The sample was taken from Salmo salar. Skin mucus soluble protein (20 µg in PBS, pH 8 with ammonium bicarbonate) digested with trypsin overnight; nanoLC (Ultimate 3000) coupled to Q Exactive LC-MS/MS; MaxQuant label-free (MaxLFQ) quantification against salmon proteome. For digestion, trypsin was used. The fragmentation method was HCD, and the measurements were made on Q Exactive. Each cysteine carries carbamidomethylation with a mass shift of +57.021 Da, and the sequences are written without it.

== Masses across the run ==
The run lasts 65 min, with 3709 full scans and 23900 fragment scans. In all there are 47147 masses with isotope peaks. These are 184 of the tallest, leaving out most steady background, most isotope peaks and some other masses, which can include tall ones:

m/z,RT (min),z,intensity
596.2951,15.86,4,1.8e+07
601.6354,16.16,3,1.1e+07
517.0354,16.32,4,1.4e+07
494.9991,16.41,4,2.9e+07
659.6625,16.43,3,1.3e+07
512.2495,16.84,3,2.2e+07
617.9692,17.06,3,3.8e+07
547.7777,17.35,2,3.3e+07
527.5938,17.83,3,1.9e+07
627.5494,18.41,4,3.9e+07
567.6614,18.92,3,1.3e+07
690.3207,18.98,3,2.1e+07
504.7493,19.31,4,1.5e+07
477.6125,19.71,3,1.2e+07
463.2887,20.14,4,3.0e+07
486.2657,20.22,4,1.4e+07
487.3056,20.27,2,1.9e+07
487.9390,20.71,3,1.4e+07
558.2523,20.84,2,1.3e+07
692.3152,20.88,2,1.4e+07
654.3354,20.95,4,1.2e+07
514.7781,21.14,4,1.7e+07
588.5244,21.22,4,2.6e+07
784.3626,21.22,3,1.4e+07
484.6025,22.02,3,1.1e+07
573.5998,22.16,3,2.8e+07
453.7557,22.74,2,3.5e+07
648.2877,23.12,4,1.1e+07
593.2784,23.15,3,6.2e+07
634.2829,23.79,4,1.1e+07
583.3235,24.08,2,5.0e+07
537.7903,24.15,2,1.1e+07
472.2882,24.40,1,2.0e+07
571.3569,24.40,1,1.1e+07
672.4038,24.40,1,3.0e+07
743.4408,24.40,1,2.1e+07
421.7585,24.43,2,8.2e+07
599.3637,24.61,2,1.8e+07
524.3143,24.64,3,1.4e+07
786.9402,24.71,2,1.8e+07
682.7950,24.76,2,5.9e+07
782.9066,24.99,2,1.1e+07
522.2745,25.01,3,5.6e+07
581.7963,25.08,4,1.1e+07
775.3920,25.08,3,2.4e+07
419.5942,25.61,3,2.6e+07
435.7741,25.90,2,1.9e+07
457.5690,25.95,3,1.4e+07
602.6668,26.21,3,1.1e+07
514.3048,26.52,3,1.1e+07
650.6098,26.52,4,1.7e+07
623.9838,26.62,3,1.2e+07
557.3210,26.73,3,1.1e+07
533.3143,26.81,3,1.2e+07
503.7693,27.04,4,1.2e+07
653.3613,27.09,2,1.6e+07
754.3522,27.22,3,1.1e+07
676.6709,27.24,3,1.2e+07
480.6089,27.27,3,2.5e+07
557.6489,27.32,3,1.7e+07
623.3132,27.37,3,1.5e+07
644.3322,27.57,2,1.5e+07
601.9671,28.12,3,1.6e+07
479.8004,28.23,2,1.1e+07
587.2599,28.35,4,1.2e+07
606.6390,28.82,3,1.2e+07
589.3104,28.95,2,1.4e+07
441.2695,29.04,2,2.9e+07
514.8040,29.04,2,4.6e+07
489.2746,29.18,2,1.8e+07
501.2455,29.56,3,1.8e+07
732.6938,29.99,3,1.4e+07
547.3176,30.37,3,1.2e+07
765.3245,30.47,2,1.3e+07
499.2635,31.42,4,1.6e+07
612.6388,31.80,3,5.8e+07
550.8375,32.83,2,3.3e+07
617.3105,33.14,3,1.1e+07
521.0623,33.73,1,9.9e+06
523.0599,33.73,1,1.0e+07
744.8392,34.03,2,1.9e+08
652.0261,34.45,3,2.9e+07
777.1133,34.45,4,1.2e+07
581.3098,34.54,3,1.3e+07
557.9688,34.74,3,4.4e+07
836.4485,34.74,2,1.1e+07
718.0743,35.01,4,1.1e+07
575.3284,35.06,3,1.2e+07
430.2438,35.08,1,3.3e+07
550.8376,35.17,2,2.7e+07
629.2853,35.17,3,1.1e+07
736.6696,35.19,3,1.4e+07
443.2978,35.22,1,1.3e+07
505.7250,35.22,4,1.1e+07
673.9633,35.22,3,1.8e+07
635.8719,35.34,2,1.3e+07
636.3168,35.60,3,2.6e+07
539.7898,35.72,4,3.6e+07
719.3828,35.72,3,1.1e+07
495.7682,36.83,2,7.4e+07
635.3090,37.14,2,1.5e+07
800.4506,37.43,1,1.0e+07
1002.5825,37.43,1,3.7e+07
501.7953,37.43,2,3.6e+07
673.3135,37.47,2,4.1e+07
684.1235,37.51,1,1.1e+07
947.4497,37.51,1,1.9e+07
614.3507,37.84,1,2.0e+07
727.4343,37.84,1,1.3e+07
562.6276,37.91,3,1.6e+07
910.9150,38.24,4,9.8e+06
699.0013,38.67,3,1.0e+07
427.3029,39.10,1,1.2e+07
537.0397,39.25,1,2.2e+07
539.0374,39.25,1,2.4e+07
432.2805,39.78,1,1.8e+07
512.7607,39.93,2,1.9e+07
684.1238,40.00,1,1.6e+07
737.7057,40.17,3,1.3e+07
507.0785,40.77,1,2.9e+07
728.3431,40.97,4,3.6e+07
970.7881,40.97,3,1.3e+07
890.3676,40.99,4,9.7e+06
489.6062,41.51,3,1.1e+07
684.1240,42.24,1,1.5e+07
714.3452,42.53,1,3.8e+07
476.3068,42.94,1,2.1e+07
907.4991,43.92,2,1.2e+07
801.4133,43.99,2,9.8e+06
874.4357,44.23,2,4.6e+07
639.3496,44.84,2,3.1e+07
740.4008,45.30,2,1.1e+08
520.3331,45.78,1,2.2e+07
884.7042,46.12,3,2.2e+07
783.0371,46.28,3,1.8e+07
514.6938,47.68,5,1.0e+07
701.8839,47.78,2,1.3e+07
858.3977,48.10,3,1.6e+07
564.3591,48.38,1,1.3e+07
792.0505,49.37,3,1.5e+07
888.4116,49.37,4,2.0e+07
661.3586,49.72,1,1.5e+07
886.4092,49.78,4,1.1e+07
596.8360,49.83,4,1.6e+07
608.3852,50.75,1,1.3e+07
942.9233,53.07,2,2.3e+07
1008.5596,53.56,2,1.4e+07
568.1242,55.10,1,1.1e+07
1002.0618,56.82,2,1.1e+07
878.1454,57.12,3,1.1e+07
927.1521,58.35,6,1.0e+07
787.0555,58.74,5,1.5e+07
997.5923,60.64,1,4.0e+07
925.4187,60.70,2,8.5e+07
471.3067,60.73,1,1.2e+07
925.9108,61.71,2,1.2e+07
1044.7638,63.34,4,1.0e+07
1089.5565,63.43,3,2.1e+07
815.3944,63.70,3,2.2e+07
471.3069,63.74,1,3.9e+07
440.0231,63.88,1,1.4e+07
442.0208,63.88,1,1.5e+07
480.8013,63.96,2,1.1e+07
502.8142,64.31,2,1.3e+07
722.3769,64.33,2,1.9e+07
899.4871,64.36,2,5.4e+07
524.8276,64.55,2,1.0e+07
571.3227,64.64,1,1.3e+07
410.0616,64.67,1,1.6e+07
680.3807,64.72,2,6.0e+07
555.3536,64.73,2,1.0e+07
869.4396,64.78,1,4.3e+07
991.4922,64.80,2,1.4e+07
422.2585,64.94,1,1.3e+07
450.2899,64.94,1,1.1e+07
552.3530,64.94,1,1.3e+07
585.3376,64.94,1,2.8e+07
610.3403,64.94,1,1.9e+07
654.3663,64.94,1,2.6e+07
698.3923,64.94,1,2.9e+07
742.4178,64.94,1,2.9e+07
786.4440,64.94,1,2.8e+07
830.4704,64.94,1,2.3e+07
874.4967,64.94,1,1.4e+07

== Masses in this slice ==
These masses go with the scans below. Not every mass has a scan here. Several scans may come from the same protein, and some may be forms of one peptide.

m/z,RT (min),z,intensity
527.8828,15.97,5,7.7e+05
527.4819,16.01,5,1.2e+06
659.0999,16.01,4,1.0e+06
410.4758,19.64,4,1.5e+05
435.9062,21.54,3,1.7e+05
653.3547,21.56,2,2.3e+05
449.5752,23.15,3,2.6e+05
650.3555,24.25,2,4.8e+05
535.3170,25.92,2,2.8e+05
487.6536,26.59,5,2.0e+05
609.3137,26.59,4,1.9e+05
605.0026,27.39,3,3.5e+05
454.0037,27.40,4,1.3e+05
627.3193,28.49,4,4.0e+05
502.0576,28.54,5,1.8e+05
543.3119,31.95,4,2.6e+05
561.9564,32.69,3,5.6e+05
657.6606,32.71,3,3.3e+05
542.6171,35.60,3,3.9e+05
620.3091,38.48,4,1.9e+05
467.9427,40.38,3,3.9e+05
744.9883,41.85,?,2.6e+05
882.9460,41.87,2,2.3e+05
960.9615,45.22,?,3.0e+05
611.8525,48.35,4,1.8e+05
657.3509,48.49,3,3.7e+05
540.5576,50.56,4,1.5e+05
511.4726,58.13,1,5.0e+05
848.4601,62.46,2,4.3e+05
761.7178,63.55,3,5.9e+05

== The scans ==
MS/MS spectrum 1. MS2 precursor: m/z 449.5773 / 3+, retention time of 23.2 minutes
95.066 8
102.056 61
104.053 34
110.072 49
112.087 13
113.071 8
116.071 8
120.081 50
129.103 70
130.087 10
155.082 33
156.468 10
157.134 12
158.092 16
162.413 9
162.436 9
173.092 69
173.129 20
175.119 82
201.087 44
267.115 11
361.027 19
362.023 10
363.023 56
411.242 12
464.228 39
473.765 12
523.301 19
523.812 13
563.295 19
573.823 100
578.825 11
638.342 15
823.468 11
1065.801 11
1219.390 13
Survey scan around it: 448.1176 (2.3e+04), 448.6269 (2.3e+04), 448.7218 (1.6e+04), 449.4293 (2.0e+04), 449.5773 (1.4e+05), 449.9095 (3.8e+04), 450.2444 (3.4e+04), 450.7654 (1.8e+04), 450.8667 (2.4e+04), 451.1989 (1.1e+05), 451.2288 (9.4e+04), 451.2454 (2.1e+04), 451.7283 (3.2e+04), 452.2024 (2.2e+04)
Peptide: AETVNRLVGTMR 98%
Marked peaks:
m/z 102.056: Imm-E
m/z 104.053: Imm-M
m/z 112.087: Imm-R-NH3
m/z 158.092: y1-NH3
m/z 173.092: a2
m/z 175.119: y1
m/z 201.087: b2
m/z 464.228: y4
m/z 473.765: y8++
m/z 523.301: y9++
m/z 563.295: y5
m/z 573.823: y10++
m/z 638.342: y11++

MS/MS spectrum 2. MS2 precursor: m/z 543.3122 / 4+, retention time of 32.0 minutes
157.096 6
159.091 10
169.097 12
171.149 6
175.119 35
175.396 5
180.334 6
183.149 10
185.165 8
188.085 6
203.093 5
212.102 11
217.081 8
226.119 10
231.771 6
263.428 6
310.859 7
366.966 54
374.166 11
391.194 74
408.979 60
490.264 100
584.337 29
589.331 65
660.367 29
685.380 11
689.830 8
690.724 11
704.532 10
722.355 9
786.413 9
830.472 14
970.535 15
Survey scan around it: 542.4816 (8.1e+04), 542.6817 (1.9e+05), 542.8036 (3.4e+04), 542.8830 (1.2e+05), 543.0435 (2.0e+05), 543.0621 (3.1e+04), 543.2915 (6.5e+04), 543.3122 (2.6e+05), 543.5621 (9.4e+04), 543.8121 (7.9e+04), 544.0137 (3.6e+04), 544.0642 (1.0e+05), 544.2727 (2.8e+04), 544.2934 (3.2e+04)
Peptide: LNKEVPNYKLITPAVVSER 90%
Marked peaks:
m/z 169.097: int(PA)
m/z 175.119: y1
m/z 212.102: int(PN)
m/z 217.081: int(SE)
m/z 374.166: y3-NH3
m/z 391.194: y3
m/z 490.264: y4
m/z 584.337: b5
m/z 589.331: y5
m/z 660.367: y6

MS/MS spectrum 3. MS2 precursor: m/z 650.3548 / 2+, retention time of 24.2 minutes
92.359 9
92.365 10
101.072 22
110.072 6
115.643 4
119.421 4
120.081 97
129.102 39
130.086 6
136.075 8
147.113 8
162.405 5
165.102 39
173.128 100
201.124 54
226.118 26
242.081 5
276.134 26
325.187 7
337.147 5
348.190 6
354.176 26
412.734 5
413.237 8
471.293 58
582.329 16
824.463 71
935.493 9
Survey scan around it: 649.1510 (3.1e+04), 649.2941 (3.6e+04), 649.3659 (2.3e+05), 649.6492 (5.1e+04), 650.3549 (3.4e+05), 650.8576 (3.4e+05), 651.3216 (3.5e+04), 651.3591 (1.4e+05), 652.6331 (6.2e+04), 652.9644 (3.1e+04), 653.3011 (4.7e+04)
Peptide: TVFQPQQPQVK 85%
Marked peaks:
m/z 101.072: Imm-Q
m/z 120.081: Imm-F
m/z 129.102: y1-H2O
m/z 130.086: y1-NH3
m/z 147.113: y1
m/z 173.128: a2
m/z 201.124: b2
m/z 226.118: int(QP)
m/z 276.134: int(FQ)
m/z 325.187: int(PQV)
m/z 348.190: b3
m/z 354.176: int(QPQ)
m/z 412.734: y7++
m/z 471.293: y4
m/z 582.329: y5-NH3
m/z 824.463: y7
m/z 935.493: y8-NH3

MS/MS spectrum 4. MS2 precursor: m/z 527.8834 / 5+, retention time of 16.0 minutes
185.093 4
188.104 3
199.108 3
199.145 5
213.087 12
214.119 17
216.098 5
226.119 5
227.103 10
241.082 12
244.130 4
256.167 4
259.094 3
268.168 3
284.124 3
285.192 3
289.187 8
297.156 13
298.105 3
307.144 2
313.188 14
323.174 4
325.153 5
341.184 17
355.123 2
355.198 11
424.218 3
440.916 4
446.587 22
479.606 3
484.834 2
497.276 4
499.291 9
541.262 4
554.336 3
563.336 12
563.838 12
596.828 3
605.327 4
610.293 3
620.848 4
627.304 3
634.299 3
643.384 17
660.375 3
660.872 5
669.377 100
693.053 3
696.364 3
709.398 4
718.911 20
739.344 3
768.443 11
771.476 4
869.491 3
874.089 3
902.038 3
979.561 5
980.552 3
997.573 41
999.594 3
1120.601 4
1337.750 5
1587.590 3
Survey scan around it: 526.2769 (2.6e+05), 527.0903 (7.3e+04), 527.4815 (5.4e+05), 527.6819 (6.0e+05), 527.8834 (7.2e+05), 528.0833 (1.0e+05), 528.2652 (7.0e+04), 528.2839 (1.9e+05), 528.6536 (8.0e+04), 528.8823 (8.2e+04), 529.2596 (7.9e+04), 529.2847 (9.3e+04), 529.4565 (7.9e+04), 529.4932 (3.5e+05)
Peptide: NTKGPEEEGGVVVPDKPEKPEKAAK selected as M+2 90%
Marked peaks:
m/z 185.093: int(PD-CO)
m/z 188.104: a2
m/z 199.108: int(PE-CO)
m/z 199.145: int(VV)
m/z 213.087: int(PD)
m/z 214.119: int(GGV)
m/z 216.098: b2
m/z 227.103: int(PE)
m/z 241.082: int(EE-H2O)
m/z 244.130: int(DK)
m/z 256.167: int(GVV)
m/z 259.094: int(EE)
m/z 284.124: int(GPE)
m/z 289.187: y3
m/z 313.188: y6-H2O++
m/z 341.184: int(PDK)
m/z 355.198: int(KPE)
m/z 446.587: y12+++
m/z 479.606: y13+++
m/z 497.276: int(PEKAA)
m/z 499.291: y9++
m/z 554.336: y10-H2O++
m/z 563.336: y10++
m/z 563.838: y10++ iso1
m/z 610.293: b6-NH3
m/z 620.848: y11++
m/z 627.304: b6
m/z 643.384: y6
m/z 660.375: y12-H2O++
m/z 660.872: y12-NH3++
m/z 669.377: y12++
m/z 718.911: y13++
m/z 768.443: y14++
m/z 771.476: y7
m/z 979.561: y9-H2O
m/z 980.552: y9-NH3
m/z 997.573: y9
m/z 1337.750: y12

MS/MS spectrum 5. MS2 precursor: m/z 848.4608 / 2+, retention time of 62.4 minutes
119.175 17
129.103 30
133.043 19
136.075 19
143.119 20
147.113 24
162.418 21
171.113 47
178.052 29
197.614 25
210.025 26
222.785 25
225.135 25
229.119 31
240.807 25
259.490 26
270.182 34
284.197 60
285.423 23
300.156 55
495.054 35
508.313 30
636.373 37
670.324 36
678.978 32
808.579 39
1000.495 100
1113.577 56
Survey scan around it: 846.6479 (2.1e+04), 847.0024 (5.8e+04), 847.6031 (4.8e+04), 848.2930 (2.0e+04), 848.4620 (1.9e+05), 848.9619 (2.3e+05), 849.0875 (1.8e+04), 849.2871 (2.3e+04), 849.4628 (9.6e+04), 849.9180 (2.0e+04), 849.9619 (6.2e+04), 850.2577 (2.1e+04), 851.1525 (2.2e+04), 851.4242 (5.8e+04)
Peptide: IGLVEALCGFQFTLK 99%
Marked peaks:
m/z 129.103: y1-H2O
m/z 133.043: Imm-C(cam)
m/z 143.119: a2
m/z 147.113: y1
m/z 171.113: b2
m/z 270.182: int(GLV)
m/z 284.197: b3
m/z 300.156: int(VEA)
m/z 508.313: y4
m/z 636.373: y5
m/z 1000.495: y8
m/z 1113.577: y9

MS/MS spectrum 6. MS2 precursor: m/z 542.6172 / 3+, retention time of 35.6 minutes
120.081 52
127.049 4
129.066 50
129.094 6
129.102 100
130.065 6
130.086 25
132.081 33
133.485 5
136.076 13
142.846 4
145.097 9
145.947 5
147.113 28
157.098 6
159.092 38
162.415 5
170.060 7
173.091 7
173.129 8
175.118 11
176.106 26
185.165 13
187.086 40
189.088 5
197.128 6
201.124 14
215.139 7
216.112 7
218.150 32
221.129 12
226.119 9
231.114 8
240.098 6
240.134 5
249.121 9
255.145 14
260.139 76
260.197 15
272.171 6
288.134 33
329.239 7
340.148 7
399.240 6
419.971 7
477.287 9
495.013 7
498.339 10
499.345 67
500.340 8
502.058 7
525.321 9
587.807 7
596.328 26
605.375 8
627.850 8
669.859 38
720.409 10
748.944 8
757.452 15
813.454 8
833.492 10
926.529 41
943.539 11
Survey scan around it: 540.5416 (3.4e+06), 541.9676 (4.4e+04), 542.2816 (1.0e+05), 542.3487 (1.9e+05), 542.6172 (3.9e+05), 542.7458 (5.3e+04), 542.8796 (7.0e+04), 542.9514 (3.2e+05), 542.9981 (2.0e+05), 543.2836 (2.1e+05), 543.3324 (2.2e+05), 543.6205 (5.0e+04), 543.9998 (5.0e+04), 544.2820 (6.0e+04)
Peptide: TWFTEQLDKMKAK 99%
Marked peaks:
m/z 120.081: Imm-F
m/z 129.102: y1-H2O
m/z 130.086: y1-NH3
m/z 147.113: y1
m/z 159.092: Imm-W
m/z 201.124: y2-NH3
m/z 218.150: y2
m/z 260.139: a2
m/z 288.134: b2
m/z 477.287: y4
m/z 587.807: y10-NH3++
m/z 596.328: y10++
m/z 605.375: y5
m/z 669.859: y11++
m/z 720.409: y6
m/z 833.492: y7
m/z 943.539: y8-H2O

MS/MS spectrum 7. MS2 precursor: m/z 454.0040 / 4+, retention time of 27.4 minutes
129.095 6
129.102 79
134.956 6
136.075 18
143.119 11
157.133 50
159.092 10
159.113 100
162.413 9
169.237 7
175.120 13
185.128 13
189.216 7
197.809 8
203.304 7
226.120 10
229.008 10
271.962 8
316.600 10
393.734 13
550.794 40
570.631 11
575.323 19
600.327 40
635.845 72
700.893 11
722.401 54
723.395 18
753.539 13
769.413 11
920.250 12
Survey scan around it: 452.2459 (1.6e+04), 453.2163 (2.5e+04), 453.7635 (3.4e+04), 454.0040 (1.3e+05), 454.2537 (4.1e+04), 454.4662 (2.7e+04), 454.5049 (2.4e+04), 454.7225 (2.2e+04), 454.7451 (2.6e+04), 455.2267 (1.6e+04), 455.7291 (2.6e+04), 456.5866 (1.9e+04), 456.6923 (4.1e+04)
Peptide: SVLDKAVQADQVVRER 90%
Marked peaks:
m/z 159.113: a2
m/z 175.120: y1
m/z 393.734: y6++
m/z 550.794: y9++
m/z 600.327: y10++
m/z 635.845: y11++

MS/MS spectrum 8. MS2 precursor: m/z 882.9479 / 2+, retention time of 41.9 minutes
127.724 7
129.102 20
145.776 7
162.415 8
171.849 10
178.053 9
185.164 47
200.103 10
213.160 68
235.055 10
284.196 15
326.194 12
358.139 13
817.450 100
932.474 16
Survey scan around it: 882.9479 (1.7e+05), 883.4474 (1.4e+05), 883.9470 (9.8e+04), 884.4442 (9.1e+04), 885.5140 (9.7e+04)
Peptide: VLAQNSGYDPMETLVK 90%
Marked peaks:
m/z 129.102: y1-H2O
m/z 185.164: a2
m/z 200.103: int(AQ)
m/z 213.160: b2
m/z 284.196: b3
m/z 817.450: y7
m/z 932.474: y8

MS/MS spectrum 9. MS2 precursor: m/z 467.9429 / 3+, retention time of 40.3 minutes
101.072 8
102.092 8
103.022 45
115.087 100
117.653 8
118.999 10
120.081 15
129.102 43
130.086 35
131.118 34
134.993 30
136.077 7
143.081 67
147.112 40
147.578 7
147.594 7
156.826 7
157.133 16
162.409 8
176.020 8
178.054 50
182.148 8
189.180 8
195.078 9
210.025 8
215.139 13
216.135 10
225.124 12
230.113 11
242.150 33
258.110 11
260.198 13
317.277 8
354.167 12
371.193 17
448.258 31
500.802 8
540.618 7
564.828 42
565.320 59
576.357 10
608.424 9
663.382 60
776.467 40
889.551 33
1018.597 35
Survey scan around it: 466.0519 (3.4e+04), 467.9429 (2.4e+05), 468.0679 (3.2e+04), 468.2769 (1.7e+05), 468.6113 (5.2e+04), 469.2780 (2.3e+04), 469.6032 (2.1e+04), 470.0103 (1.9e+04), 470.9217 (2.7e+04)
Peptide: AALQELLSKGMIK 99%
Marked peaks:
m/z 101.072: Imm-Q
m/z 115.087: a2
m/z 129.102: y1-H2O
m/z 130.086: y1-NH3
m/z 143.081: b2
m/z 147.112: y1
m/z 216.135: int(SK)
m/z 230.113: int(QE-CO)
m/z 242.150: int(LQ)
m/z 258.110: int(QE)
m/z 260.198: y2
m/z 371.193: int(LQE)
m/z 448.258: y4
m/z 564.828: y10-H2O++
m/z 565.320: y10-NH3++
m/z 576.357: y5
m/z 663.382: y6
m/z 776.467: y7
m/z 889.551: y8
m/z 1018.597: y9

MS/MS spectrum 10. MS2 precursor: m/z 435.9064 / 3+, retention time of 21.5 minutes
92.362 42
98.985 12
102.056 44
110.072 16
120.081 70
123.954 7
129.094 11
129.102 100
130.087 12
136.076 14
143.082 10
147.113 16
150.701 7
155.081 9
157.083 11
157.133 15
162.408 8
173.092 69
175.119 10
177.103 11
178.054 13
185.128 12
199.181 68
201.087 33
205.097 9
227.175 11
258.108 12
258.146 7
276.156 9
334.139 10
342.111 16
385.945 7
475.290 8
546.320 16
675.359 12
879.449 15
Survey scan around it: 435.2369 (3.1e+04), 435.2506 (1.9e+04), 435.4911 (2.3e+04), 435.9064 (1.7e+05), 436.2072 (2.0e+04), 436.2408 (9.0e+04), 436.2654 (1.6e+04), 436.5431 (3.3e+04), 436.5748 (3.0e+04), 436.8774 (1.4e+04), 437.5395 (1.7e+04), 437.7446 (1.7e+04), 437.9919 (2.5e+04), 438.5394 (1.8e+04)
Peptide: IIAEGFEAAKEK 99%
Marked peaks:
m/z 102.056: Imm-E
m/z 120.081: Imm-F
m/z 129.102: y1-H2O
m/z 130.087: y1-NH3
m/z 147.113: y1
m/z 199.181: a2
m/z 227.175: b2
m/z 258.108: int(AEG)
m/z 258.146: y2-H2O
m/z 276.156: y2
m/z 334.139: int(EGF)
m/z 475.290: y4
m/z 546.320: y5
m/z 675.359: y6
m/z 879.449: y8

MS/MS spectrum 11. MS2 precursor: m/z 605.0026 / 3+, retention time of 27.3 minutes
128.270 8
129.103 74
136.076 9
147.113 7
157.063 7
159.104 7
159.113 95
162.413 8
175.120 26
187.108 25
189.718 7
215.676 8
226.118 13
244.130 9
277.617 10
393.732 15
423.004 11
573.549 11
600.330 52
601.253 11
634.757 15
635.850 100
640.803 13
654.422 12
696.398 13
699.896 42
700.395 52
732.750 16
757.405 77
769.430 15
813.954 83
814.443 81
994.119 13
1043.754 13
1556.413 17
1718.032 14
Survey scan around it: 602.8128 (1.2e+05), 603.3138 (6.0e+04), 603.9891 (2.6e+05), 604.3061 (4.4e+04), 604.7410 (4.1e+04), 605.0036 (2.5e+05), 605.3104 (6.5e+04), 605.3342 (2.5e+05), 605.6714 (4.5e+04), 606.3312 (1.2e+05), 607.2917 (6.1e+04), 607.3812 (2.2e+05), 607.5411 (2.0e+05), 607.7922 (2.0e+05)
The same neutral mass as scan 7, at another charge and at about the same time. Recurring here: that scan's y1, y6++, y10++ and y11++.
Peptide: SVLDKAVQADQVVRER 90%
Marked peaks:
m/z 159.113: a2
m/z 175.120: y1
m/z 187.108: b2
m/z 244.130: int(DK)
m/z 393.732: y6++
m/z 600.330: y10++
m/z 635.850: y11++
m/z 696.398: b7-NH3
m/z 699.896: y12++
m/z 700.395: y12++ iso1
m/z 757.405: y13++
m/z 769.430: y6-NH3
m/z 813.954: y14++

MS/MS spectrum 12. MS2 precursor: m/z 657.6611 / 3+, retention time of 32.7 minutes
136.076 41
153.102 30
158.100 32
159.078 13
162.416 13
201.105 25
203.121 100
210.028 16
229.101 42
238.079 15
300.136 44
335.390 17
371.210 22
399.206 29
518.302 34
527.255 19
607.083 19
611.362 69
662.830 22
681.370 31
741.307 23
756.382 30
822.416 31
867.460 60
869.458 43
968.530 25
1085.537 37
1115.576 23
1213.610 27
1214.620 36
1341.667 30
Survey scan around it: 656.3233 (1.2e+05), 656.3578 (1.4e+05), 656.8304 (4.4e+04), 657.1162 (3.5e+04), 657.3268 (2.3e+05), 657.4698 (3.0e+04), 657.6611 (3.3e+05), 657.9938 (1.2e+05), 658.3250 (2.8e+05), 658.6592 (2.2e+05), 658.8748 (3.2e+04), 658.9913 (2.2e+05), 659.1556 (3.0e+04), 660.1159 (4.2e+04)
Peptide: MVPMAVQQSMSVYSQRK selected as M+1 90%
Marked peaks:
m/z 136.076: Imm-Y
m/z 201.105: int(PM-CO)
m/z 203.121: a2
m/z 229.101: int(PM)
m/z 300.136: int(PMA)
m/z 399.206: int(VPMA)
m/z 518.302: y4
m/z 662.830: y11-NH3++
m/z 681.370: y5
m/z 756.382: y13++
m/z 867.460: y7
m/z 1085.537: y9
m/z 1213.610: y10
m/z 1214.620: y10 iso1
m/z 1341.667: y11

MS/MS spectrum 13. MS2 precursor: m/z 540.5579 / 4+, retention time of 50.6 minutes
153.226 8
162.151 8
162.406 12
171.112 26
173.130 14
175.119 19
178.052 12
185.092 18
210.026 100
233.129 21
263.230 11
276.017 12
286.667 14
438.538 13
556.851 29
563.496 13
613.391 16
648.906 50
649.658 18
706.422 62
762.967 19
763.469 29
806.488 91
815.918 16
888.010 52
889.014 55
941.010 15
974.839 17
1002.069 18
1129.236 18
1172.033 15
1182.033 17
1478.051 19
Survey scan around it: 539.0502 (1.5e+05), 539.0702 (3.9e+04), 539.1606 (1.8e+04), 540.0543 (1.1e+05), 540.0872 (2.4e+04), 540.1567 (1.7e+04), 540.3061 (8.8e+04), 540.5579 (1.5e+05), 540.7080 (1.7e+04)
Peptide: GIDPYSLDALAKEGIVALRR selected as M+2 90%
Marked peaks:
m/z 171.112: b2
m/z 175.119: y1
m/z 556.851: y10++
m/z 613.391: y11++
m/z 648.906: y12++
m/z 706.422: y13++
m/z 762.967: y14++
m/z 763.469: y14++ iso1
m/z 806.488: y15++
m/z 888.010: y16++

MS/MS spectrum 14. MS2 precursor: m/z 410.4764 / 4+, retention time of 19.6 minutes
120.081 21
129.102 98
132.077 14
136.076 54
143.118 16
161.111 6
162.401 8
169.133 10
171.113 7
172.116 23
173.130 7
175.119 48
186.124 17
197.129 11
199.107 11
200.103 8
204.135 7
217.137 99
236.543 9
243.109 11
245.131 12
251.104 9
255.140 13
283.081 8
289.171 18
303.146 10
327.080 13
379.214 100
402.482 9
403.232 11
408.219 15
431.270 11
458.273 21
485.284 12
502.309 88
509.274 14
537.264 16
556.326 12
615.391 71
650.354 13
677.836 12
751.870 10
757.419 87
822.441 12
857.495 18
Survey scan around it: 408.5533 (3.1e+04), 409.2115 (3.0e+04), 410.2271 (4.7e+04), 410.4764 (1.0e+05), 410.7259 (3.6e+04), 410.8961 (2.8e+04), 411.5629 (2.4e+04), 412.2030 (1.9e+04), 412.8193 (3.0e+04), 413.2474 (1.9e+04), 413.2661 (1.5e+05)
Peptide: unassigned

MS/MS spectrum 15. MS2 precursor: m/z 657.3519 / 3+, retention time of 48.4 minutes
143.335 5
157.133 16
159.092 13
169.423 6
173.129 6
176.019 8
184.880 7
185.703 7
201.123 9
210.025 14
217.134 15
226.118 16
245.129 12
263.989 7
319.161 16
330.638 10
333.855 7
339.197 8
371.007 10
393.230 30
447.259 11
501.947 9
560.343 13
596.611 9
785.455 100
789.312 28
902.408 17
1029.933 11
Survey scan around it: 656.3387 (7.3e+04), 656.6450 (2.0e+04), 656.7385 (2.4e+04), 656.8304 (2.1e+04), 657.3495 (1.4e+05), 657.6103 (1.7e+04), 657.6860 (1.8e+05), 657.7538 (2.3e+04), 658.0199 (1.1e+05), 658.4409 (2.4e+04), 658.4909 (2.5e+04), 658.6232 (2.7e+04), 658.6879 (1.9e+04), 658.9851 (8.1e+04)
Peptide: ALPFWNDEIVPQIKDGK 90%
Marked peaks:
m/z 157.133: a2
m/z 159.092: Imm-W
m/z 217.134: int(PF-CO)
m/z 226.118: int(PQ)
m/z 245.129: int(PF)
m/z 319.161: y3
m/z 393.230: y7++
m/z 447.259: y4
m/z 560.343: y5
m/z 785.455: y7

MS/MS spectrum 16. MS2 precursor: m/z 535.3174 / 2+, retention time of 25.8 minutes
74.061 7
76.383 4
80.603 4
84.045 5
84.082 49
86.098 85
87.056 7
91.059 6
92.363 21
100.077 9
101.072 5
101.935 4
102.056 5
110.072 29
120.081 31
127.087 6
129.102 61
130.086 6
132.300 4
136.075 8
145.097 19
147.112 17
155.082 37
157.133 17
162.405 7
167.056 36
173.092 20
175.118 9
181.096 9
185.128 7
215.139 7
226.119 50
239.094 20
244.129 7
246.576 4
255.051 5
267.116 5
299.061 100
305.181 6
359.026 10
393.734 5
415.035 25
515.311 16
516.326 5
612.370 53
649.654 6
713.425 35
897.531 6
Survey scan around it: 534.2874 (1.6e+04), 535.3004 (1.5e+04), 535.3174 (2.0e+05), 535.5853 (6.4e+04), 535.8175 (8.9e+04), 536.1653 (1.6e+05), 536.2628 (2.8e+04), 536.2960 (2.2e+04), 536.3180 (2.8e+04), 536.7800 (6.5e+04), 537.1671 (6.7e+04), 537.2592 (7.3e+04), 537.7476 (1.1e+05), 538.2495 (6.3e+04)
Peptide: ATAITPPLSAK 95%
Marked peaks:
m/z 84.082: Imm-K-NH3
m/z 86.098: Imm-L/I
m/z 129.102: y1-H2O
m/z 130.086: y1-NH3
m/z 145.097: a2
m/z 147.112: y1
m/z 155.082: b2-H2O
m/z 173.092: b2
m/z 226.119: b3-H2O
m/z 244.129: b3
m/z 305.181: y3
m/z 612.370: y6
m/z 713.425: y7
m/z 897.531: y9

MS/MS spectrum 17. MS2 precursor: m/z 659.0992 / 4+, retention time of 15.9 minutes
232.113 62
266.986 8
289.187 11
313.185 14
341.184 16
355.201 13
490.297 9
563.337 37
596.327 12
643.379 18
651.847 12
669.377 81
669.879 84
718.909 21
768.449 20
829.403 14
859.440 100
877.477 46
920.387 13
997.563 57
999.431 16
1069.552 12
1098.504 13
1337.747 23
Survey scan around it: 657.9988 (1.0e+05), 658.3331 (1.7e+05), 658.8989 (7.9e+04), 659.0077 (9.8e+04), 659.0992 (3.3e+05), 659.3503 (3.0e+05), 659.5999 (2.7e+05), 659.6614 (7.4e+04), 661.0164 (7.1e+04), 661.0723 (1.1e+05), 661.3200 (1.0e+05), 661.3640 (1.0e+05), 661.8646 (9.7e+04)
Peptide: NTKGPEEEGGVVVPDKPEKPEKAAK 90%
Marked peaks:
m/z 289.187: y3
m/z 313.185: y6-H2O++
m/z 341.184: int(PDK)
m/z 355.201: int(KPE)
m/z 563.337: y10++
m/z 643.379: y6
m/z 669.377: y12++
m/z 669.879: y12++ iso1
m/z 718.909: y13++
m/z 768.449: y14++
m/z 997.563: y9
m/z 999.431: b10
m/z 1098.504: b11
m/z 1337.747: y12

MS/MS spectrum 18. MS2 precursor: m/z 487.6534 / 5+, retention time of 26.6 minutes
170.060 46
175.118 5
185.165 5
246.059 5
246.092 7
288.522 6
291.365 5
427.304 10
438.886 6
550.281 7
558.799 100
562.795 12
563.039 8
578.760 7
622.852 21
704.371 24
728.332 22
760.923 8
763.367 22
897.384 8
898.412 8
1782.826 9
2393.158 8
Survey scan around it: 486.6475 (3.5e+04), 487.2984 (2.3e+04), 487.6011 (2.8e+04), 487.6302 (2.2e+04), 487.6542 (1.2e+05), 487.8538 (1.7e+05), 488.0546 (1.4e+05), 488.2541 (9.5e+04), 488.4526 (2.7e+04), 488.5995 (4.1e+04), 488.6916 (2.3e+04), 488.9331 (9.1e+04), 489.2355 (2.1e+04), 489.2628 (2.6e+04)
Peptide: WNRTPSGDLYKPLRAEGGNFR 90%
Marked peaks:
m/z 175.118: y1
m/z 550.281: y5
m/z 558.799: y10++
m/z 622.852: y11++
m/z 704.371: y12++
m/z 760.923: y13++
m/z 897.384: b8-NH3

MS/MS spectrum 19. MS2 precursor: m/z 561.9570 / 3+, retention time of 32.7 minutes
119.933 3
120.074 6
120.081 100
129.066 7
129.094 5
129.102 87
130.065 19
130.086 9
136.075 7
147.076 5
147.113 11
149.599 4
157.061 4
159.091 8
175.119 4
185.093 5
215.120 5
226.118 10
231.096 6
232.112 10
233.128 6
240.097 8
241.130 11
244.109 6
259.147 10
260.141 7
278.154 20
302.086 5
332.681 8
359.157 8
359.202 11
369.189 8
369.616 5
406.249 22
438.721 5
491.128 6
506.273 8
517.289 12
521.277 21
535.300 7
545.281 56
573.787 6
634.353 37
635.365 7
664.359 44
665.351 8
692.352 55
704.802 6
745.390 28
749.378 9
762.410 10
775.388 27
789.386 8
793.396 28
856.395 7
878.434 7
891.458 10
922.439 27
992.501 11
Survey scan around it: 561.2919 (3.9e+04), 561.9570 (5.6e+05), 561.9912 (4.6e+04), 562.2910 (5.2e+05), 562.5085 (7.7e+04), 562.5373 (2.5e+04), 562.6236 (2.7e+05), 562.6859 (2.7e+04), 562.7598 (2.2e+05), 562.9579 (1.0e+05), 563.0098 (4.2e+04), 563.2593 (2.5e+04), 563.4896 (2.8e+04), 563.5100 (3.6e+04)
Peptide: TRTWFTEQLDKMK 99%
Marked peaks:
m/z 120.081: Imm-F
m/z 129.102: y1-H2O
m/z 130.086: y1-NH3
m/z 147.113: y1
m/z 159.091: Imm-W
m/z 231.096: int(TE)
m/z 241.130: b2-NH3
m/z 260.141: y2-H2O
m/z 278.154: y2
m/z 359.157: int(TEQ)
m/z 359.202: b3
m/z 406.249: y3
m/z 517.289: a4
m/z 521.277: y4
m/z 545.281: b4
m/z 573.787: b9-NH3++
m/z 634.353: y5
m/z 664.359: a5
m/z 692.352: b5
m/z 745.390: y6-NH3
m/z 762.410: y6
m/z 775.388: b6-H2O
m/z 793.396: b6
m/z 891.458: y7
m/z 922.439: b7
m/z 992.501: y8

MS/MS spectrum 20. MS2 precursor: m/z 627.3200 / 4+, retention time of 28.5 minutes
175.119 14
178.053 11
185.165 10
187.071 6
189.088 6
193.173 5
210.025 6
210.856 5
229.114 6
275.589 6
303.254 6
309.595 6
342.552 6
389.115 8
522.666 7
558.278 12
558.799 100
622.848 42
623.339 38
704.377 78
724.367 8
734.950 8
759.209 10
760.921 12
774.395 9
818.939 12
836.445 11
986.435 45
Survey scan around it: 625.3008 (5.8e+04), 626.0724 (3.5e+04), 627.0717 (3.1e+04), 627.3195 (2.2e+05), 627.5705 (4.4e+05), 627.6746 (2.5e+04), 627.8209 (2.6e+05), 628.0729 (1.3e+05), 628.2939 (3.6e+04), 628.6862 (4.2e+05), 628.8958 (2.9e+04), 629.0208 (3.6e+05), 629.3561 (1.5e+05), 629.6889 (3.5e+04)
Peptide: WNRTPSEDLYKPLRAEGGNFR 90%
Marked peaks:
m/z 175.119: y1
m/z 187.071: int(EG)
m/z 558.278: b4
m/z 558.799: y10++
m/z 622.848: y11++
m/z 704.377: y12++
m/z 760.921: y13++
m/z 986.435: b8

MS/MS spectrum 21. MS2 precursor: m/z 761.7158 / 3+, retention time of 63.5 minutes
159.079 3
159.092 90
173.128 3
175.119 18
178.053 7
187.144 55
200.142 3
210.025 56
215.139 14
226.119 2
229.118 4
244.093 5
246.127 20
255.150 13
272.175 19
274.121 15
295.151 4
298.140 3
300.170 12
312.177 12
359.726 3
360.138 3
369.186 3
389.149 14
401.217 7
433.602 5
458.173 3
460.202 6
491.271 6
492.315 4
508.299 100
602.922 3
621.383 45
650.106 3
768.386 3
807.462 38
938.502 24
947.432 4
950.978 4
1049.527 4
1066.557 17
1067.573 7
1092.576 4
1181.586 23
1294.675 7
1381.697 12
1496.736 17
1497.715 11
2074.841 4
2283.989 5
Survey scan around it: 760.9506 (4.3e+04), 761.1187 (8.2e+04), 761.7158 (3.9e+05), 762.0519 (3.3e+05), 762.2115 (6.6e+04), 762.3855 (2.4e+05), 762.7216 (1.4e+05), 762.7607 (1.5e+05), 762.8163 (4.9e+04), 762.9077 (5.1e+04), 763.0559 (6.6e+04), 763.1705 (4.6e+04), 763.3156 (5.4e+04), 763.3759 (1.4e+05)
Peptide: TLWLCLDSIDQMWLPVHR 99%
Marked peaks:
m/z 159.092: Imm-W
m/z 175.119: y1
m/z 187.144: a2
m/z 215.139: b2
m/z 229.118: int(LD)
m/z 244.093: int(DQ)
m/z 246.127: int(LC-CO)
m/z 272.175: int(LW-CO)
m/z 274.121: int(LC)
m/z 295.151: y2-NH3
m/z 300.170: int(LW)
m/z 312.177: y2
m/z 389.149: int(CLD)
m/z 401.217: b3
m/z 460.202: int(WLC)
m/z 491.271: y4-NH3
m/z 508.299: y4
m/z 621.383: y5
m/z 807.462: y6
m/z 938.502: y7
m/z 1049.527: y8-NH3
m/z 1066.557: y8
m/z 1181.586: y9
m/z 1294.675: y10
m/z 1381.697: y11
m/z 1496.736: y12

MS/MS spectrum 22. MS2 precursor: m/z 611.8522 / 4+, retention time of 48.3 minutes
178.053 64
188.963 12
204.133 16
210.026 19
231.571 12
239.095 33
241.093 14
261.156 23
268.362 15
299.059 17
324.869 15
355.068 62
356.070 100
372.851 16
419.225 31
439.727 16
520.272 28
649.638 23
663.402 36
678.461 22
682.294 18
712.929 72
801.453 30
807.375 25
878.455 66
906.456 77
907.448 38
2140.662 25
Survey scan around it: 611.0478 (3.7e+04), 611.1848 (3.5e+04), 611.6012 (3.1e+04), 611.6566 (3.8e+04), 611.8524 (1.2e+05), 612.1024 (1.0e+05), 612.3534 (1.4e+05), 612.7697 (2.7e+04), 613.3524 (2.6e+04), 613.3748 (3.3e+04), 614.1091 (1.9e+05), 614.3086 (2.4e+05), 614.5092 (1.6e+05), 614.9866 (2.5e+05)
Peptide: MFLRGDSVIVVLRNPLITGTGGK selected as M+1 90%
Marked peaks:
m/z 204.133: y2
m/z 261.156: y3
m/z 419.225: y5
m/z 520.272: y6
m/z 663.402: y13++
m/z 712.929: y14++
m/z 807.375: b7
m/z 878.455: a8
m/z 906.456: b8

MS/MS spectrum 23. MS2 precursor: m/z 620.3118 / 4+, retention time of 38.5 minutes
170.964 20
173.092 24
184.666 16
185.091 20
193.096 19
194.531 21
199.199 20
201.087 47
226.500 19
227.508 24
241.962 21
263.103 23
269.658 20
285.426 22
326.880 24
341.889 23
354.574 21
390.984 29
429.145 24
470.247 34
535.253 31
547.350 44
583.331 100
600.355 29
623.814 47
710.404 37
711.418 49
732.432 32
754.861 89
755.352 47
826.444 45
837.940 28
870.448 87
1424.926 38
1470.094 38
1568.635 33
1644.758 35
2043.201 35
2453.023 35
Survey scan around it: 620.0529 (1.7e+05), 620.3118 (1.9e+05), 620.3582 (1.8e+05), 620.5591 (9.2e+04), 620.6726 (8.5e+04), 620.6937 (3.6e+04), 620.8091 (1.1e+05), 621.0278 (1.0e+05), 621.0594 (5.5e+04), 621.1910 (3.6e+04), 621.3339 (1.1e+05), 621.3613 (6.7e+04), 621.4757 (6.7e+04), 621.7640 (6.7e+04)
Peptide: RGGQALKDAGYEFDVCYTSVLK selected as M+1 90%
Marked peaks:
m/z 470.247: b5
m/z 547.350: y5
m/z 583.331: b6
m/z 623.814: b12++
m/z 710.404: y6
m/z 711.418: b7
m/z 754.861: b14++
m/z 826.444: b8
m/z 870.448: y7

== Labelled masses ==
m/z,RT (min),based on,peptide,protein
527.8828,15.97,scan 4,NTKGPEEEGGVVVPDKPEKPEKAAK selected as M+2,rps25
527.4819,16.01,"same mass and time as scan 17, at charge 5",NTKGPEEEGGVVVPDKPEKPEKAAK,rps25
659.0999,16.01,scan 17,NTKGPEEEGGVVVPDKPEKPEKAAK,rps25
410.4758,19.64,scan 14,unlabelled,-
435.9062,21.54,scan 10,IIAEGFEAAKEK,T-complex protein 1 subunit zeta (A0A1S3NS46)
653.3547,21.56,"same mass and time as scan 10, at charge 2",IIAEGFEAAKEK,T-complex protein 1 subunit zeta (A0A1S3NS46)
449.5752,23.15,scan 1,AETVNRLVGTMR,Programmed cell death 6-interacting protein (A0A1S3Q0Z1)
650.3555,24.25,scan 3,TVFQPQQPQVK,Programmed cell death 6-interacting protein (A0A1S3Q0Z1)
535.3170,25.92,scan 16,ATAITPPLSAK,Programmed cell death 6-interacting protein (A0A1S3Q0Z1)
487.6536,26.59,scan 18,WNRTPSGDLYKPLRAEGGNFR,a variant or close relative of Programmed cell death 6-interacting protein (A0A1S3Q0Z1)
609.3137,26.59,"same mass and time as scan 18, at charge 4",WNRTPSGDLYKPLRAEGGNFR,a variant or close relative of Programmed cell death 6-interacting protein (A0A1S3Q0Z1)
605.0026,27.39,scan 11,SVLDKAVQADQVVRER,Programmed cell death 6-interacting protein (A0A1S3Q0Z1)
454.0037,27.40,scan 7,SVLDKAVQADQVVRER,Programmed cell death 6-interacting protein (A0A1S3Q0Z1)
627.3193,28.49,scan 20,WNRTPSEDLYKPLRAEGGNFR,Programmed cell death 6-interacting protein (A0A1S3Q0Z1)
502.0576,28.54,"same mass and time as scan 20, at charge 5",WNRTPSEDLYKPLRAEGGNFR,Programmed cell death 6-interacting protein (A0A1S3Q0Z1)
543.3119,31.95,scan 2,LNKEVPNYKLITPAVVSER,rps25
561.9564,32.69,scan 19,TRTWFTEQLDKMK,apoc1
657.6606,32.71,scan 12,MVPMAVQQSMSVYSQRK selected as M+1,Programmed cell death 6-interacting protein (A0A1S3Q0Z1)
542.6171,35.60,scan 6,TWFTEQLDKMKAK,apoc1
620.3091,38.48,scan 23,RGGQALKDAGYEFDVCYTSVLK selected as M+1,Phosphoglycerate mutase (A0ABM3CJQ7)
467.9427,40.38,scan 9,AALQELLSKGMIK,rps25
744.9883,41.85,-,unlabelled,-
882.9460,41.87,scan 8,VLAQNSGYDPMETLVK,T-complex protein 1 subunit zeta (A0A1S3NS46)
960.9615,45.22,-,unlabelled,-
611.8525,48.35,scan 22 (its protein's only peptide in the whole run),MFLRGDSVIVVLRNPLITGTGGK selected as M+1,SMD2 (rests on one peptide)
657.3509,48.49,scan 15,ALPFWNDEIVPQIKDGK,Phosphoglycerate mutase (A0ABM3CJQ7)
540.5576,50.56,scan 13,GIDPYSLDALAKEGIVALRR selected as M+2,T-complex protein 1 subunit zeta (A0A1S3NS46)
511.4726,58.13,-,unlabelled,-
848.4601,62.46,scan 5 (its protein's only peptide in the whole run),IGLVEALCGFQFTLK,DnaJ homolog subfamily A member 2 (A0A1S3KUJ1) (rests on one peptide)
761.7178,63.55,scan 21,TLWLCLDSIDQMWLPVHR,a variant or close relative of Phosphoglycerate mutase (A0ABM3CJQ7)

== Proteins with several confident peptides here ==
- Scans 1, 3, 7, 11, 12, 16, 18 and 20: 7 peptides of Programmed cell death 6-interacting protein (LOC106588745, A0A1S3Q0Z1) or of its close relatives.
- Scans 2, 4, 9 and 17: 3 peptides of 40S ribosomal protein S25 (rps25, B5DGJ2). These scans cover residues 58-76, 86-98 and 112-136 of its 146 residues.
- Scans 6 and 19: 2 peptides of Apolipoprotein C-I (apoc1, A0A1S3N6L4). These scans cover residues 65-79 of its 87 residues.
- Scans 8, 10 and 13: 3 peptides of T-complex protein 1 subunit zeta (LOC106581054, A0A1S3NS46). These scans cover residues 118-129, 296-315 and 450-465 of its 531 residues.
- Scans 15, 21 and 23: 3 peptides of Phosphoglycerate mutase (LOC106564313, A0ABM3CJQ7) or of its close relatives.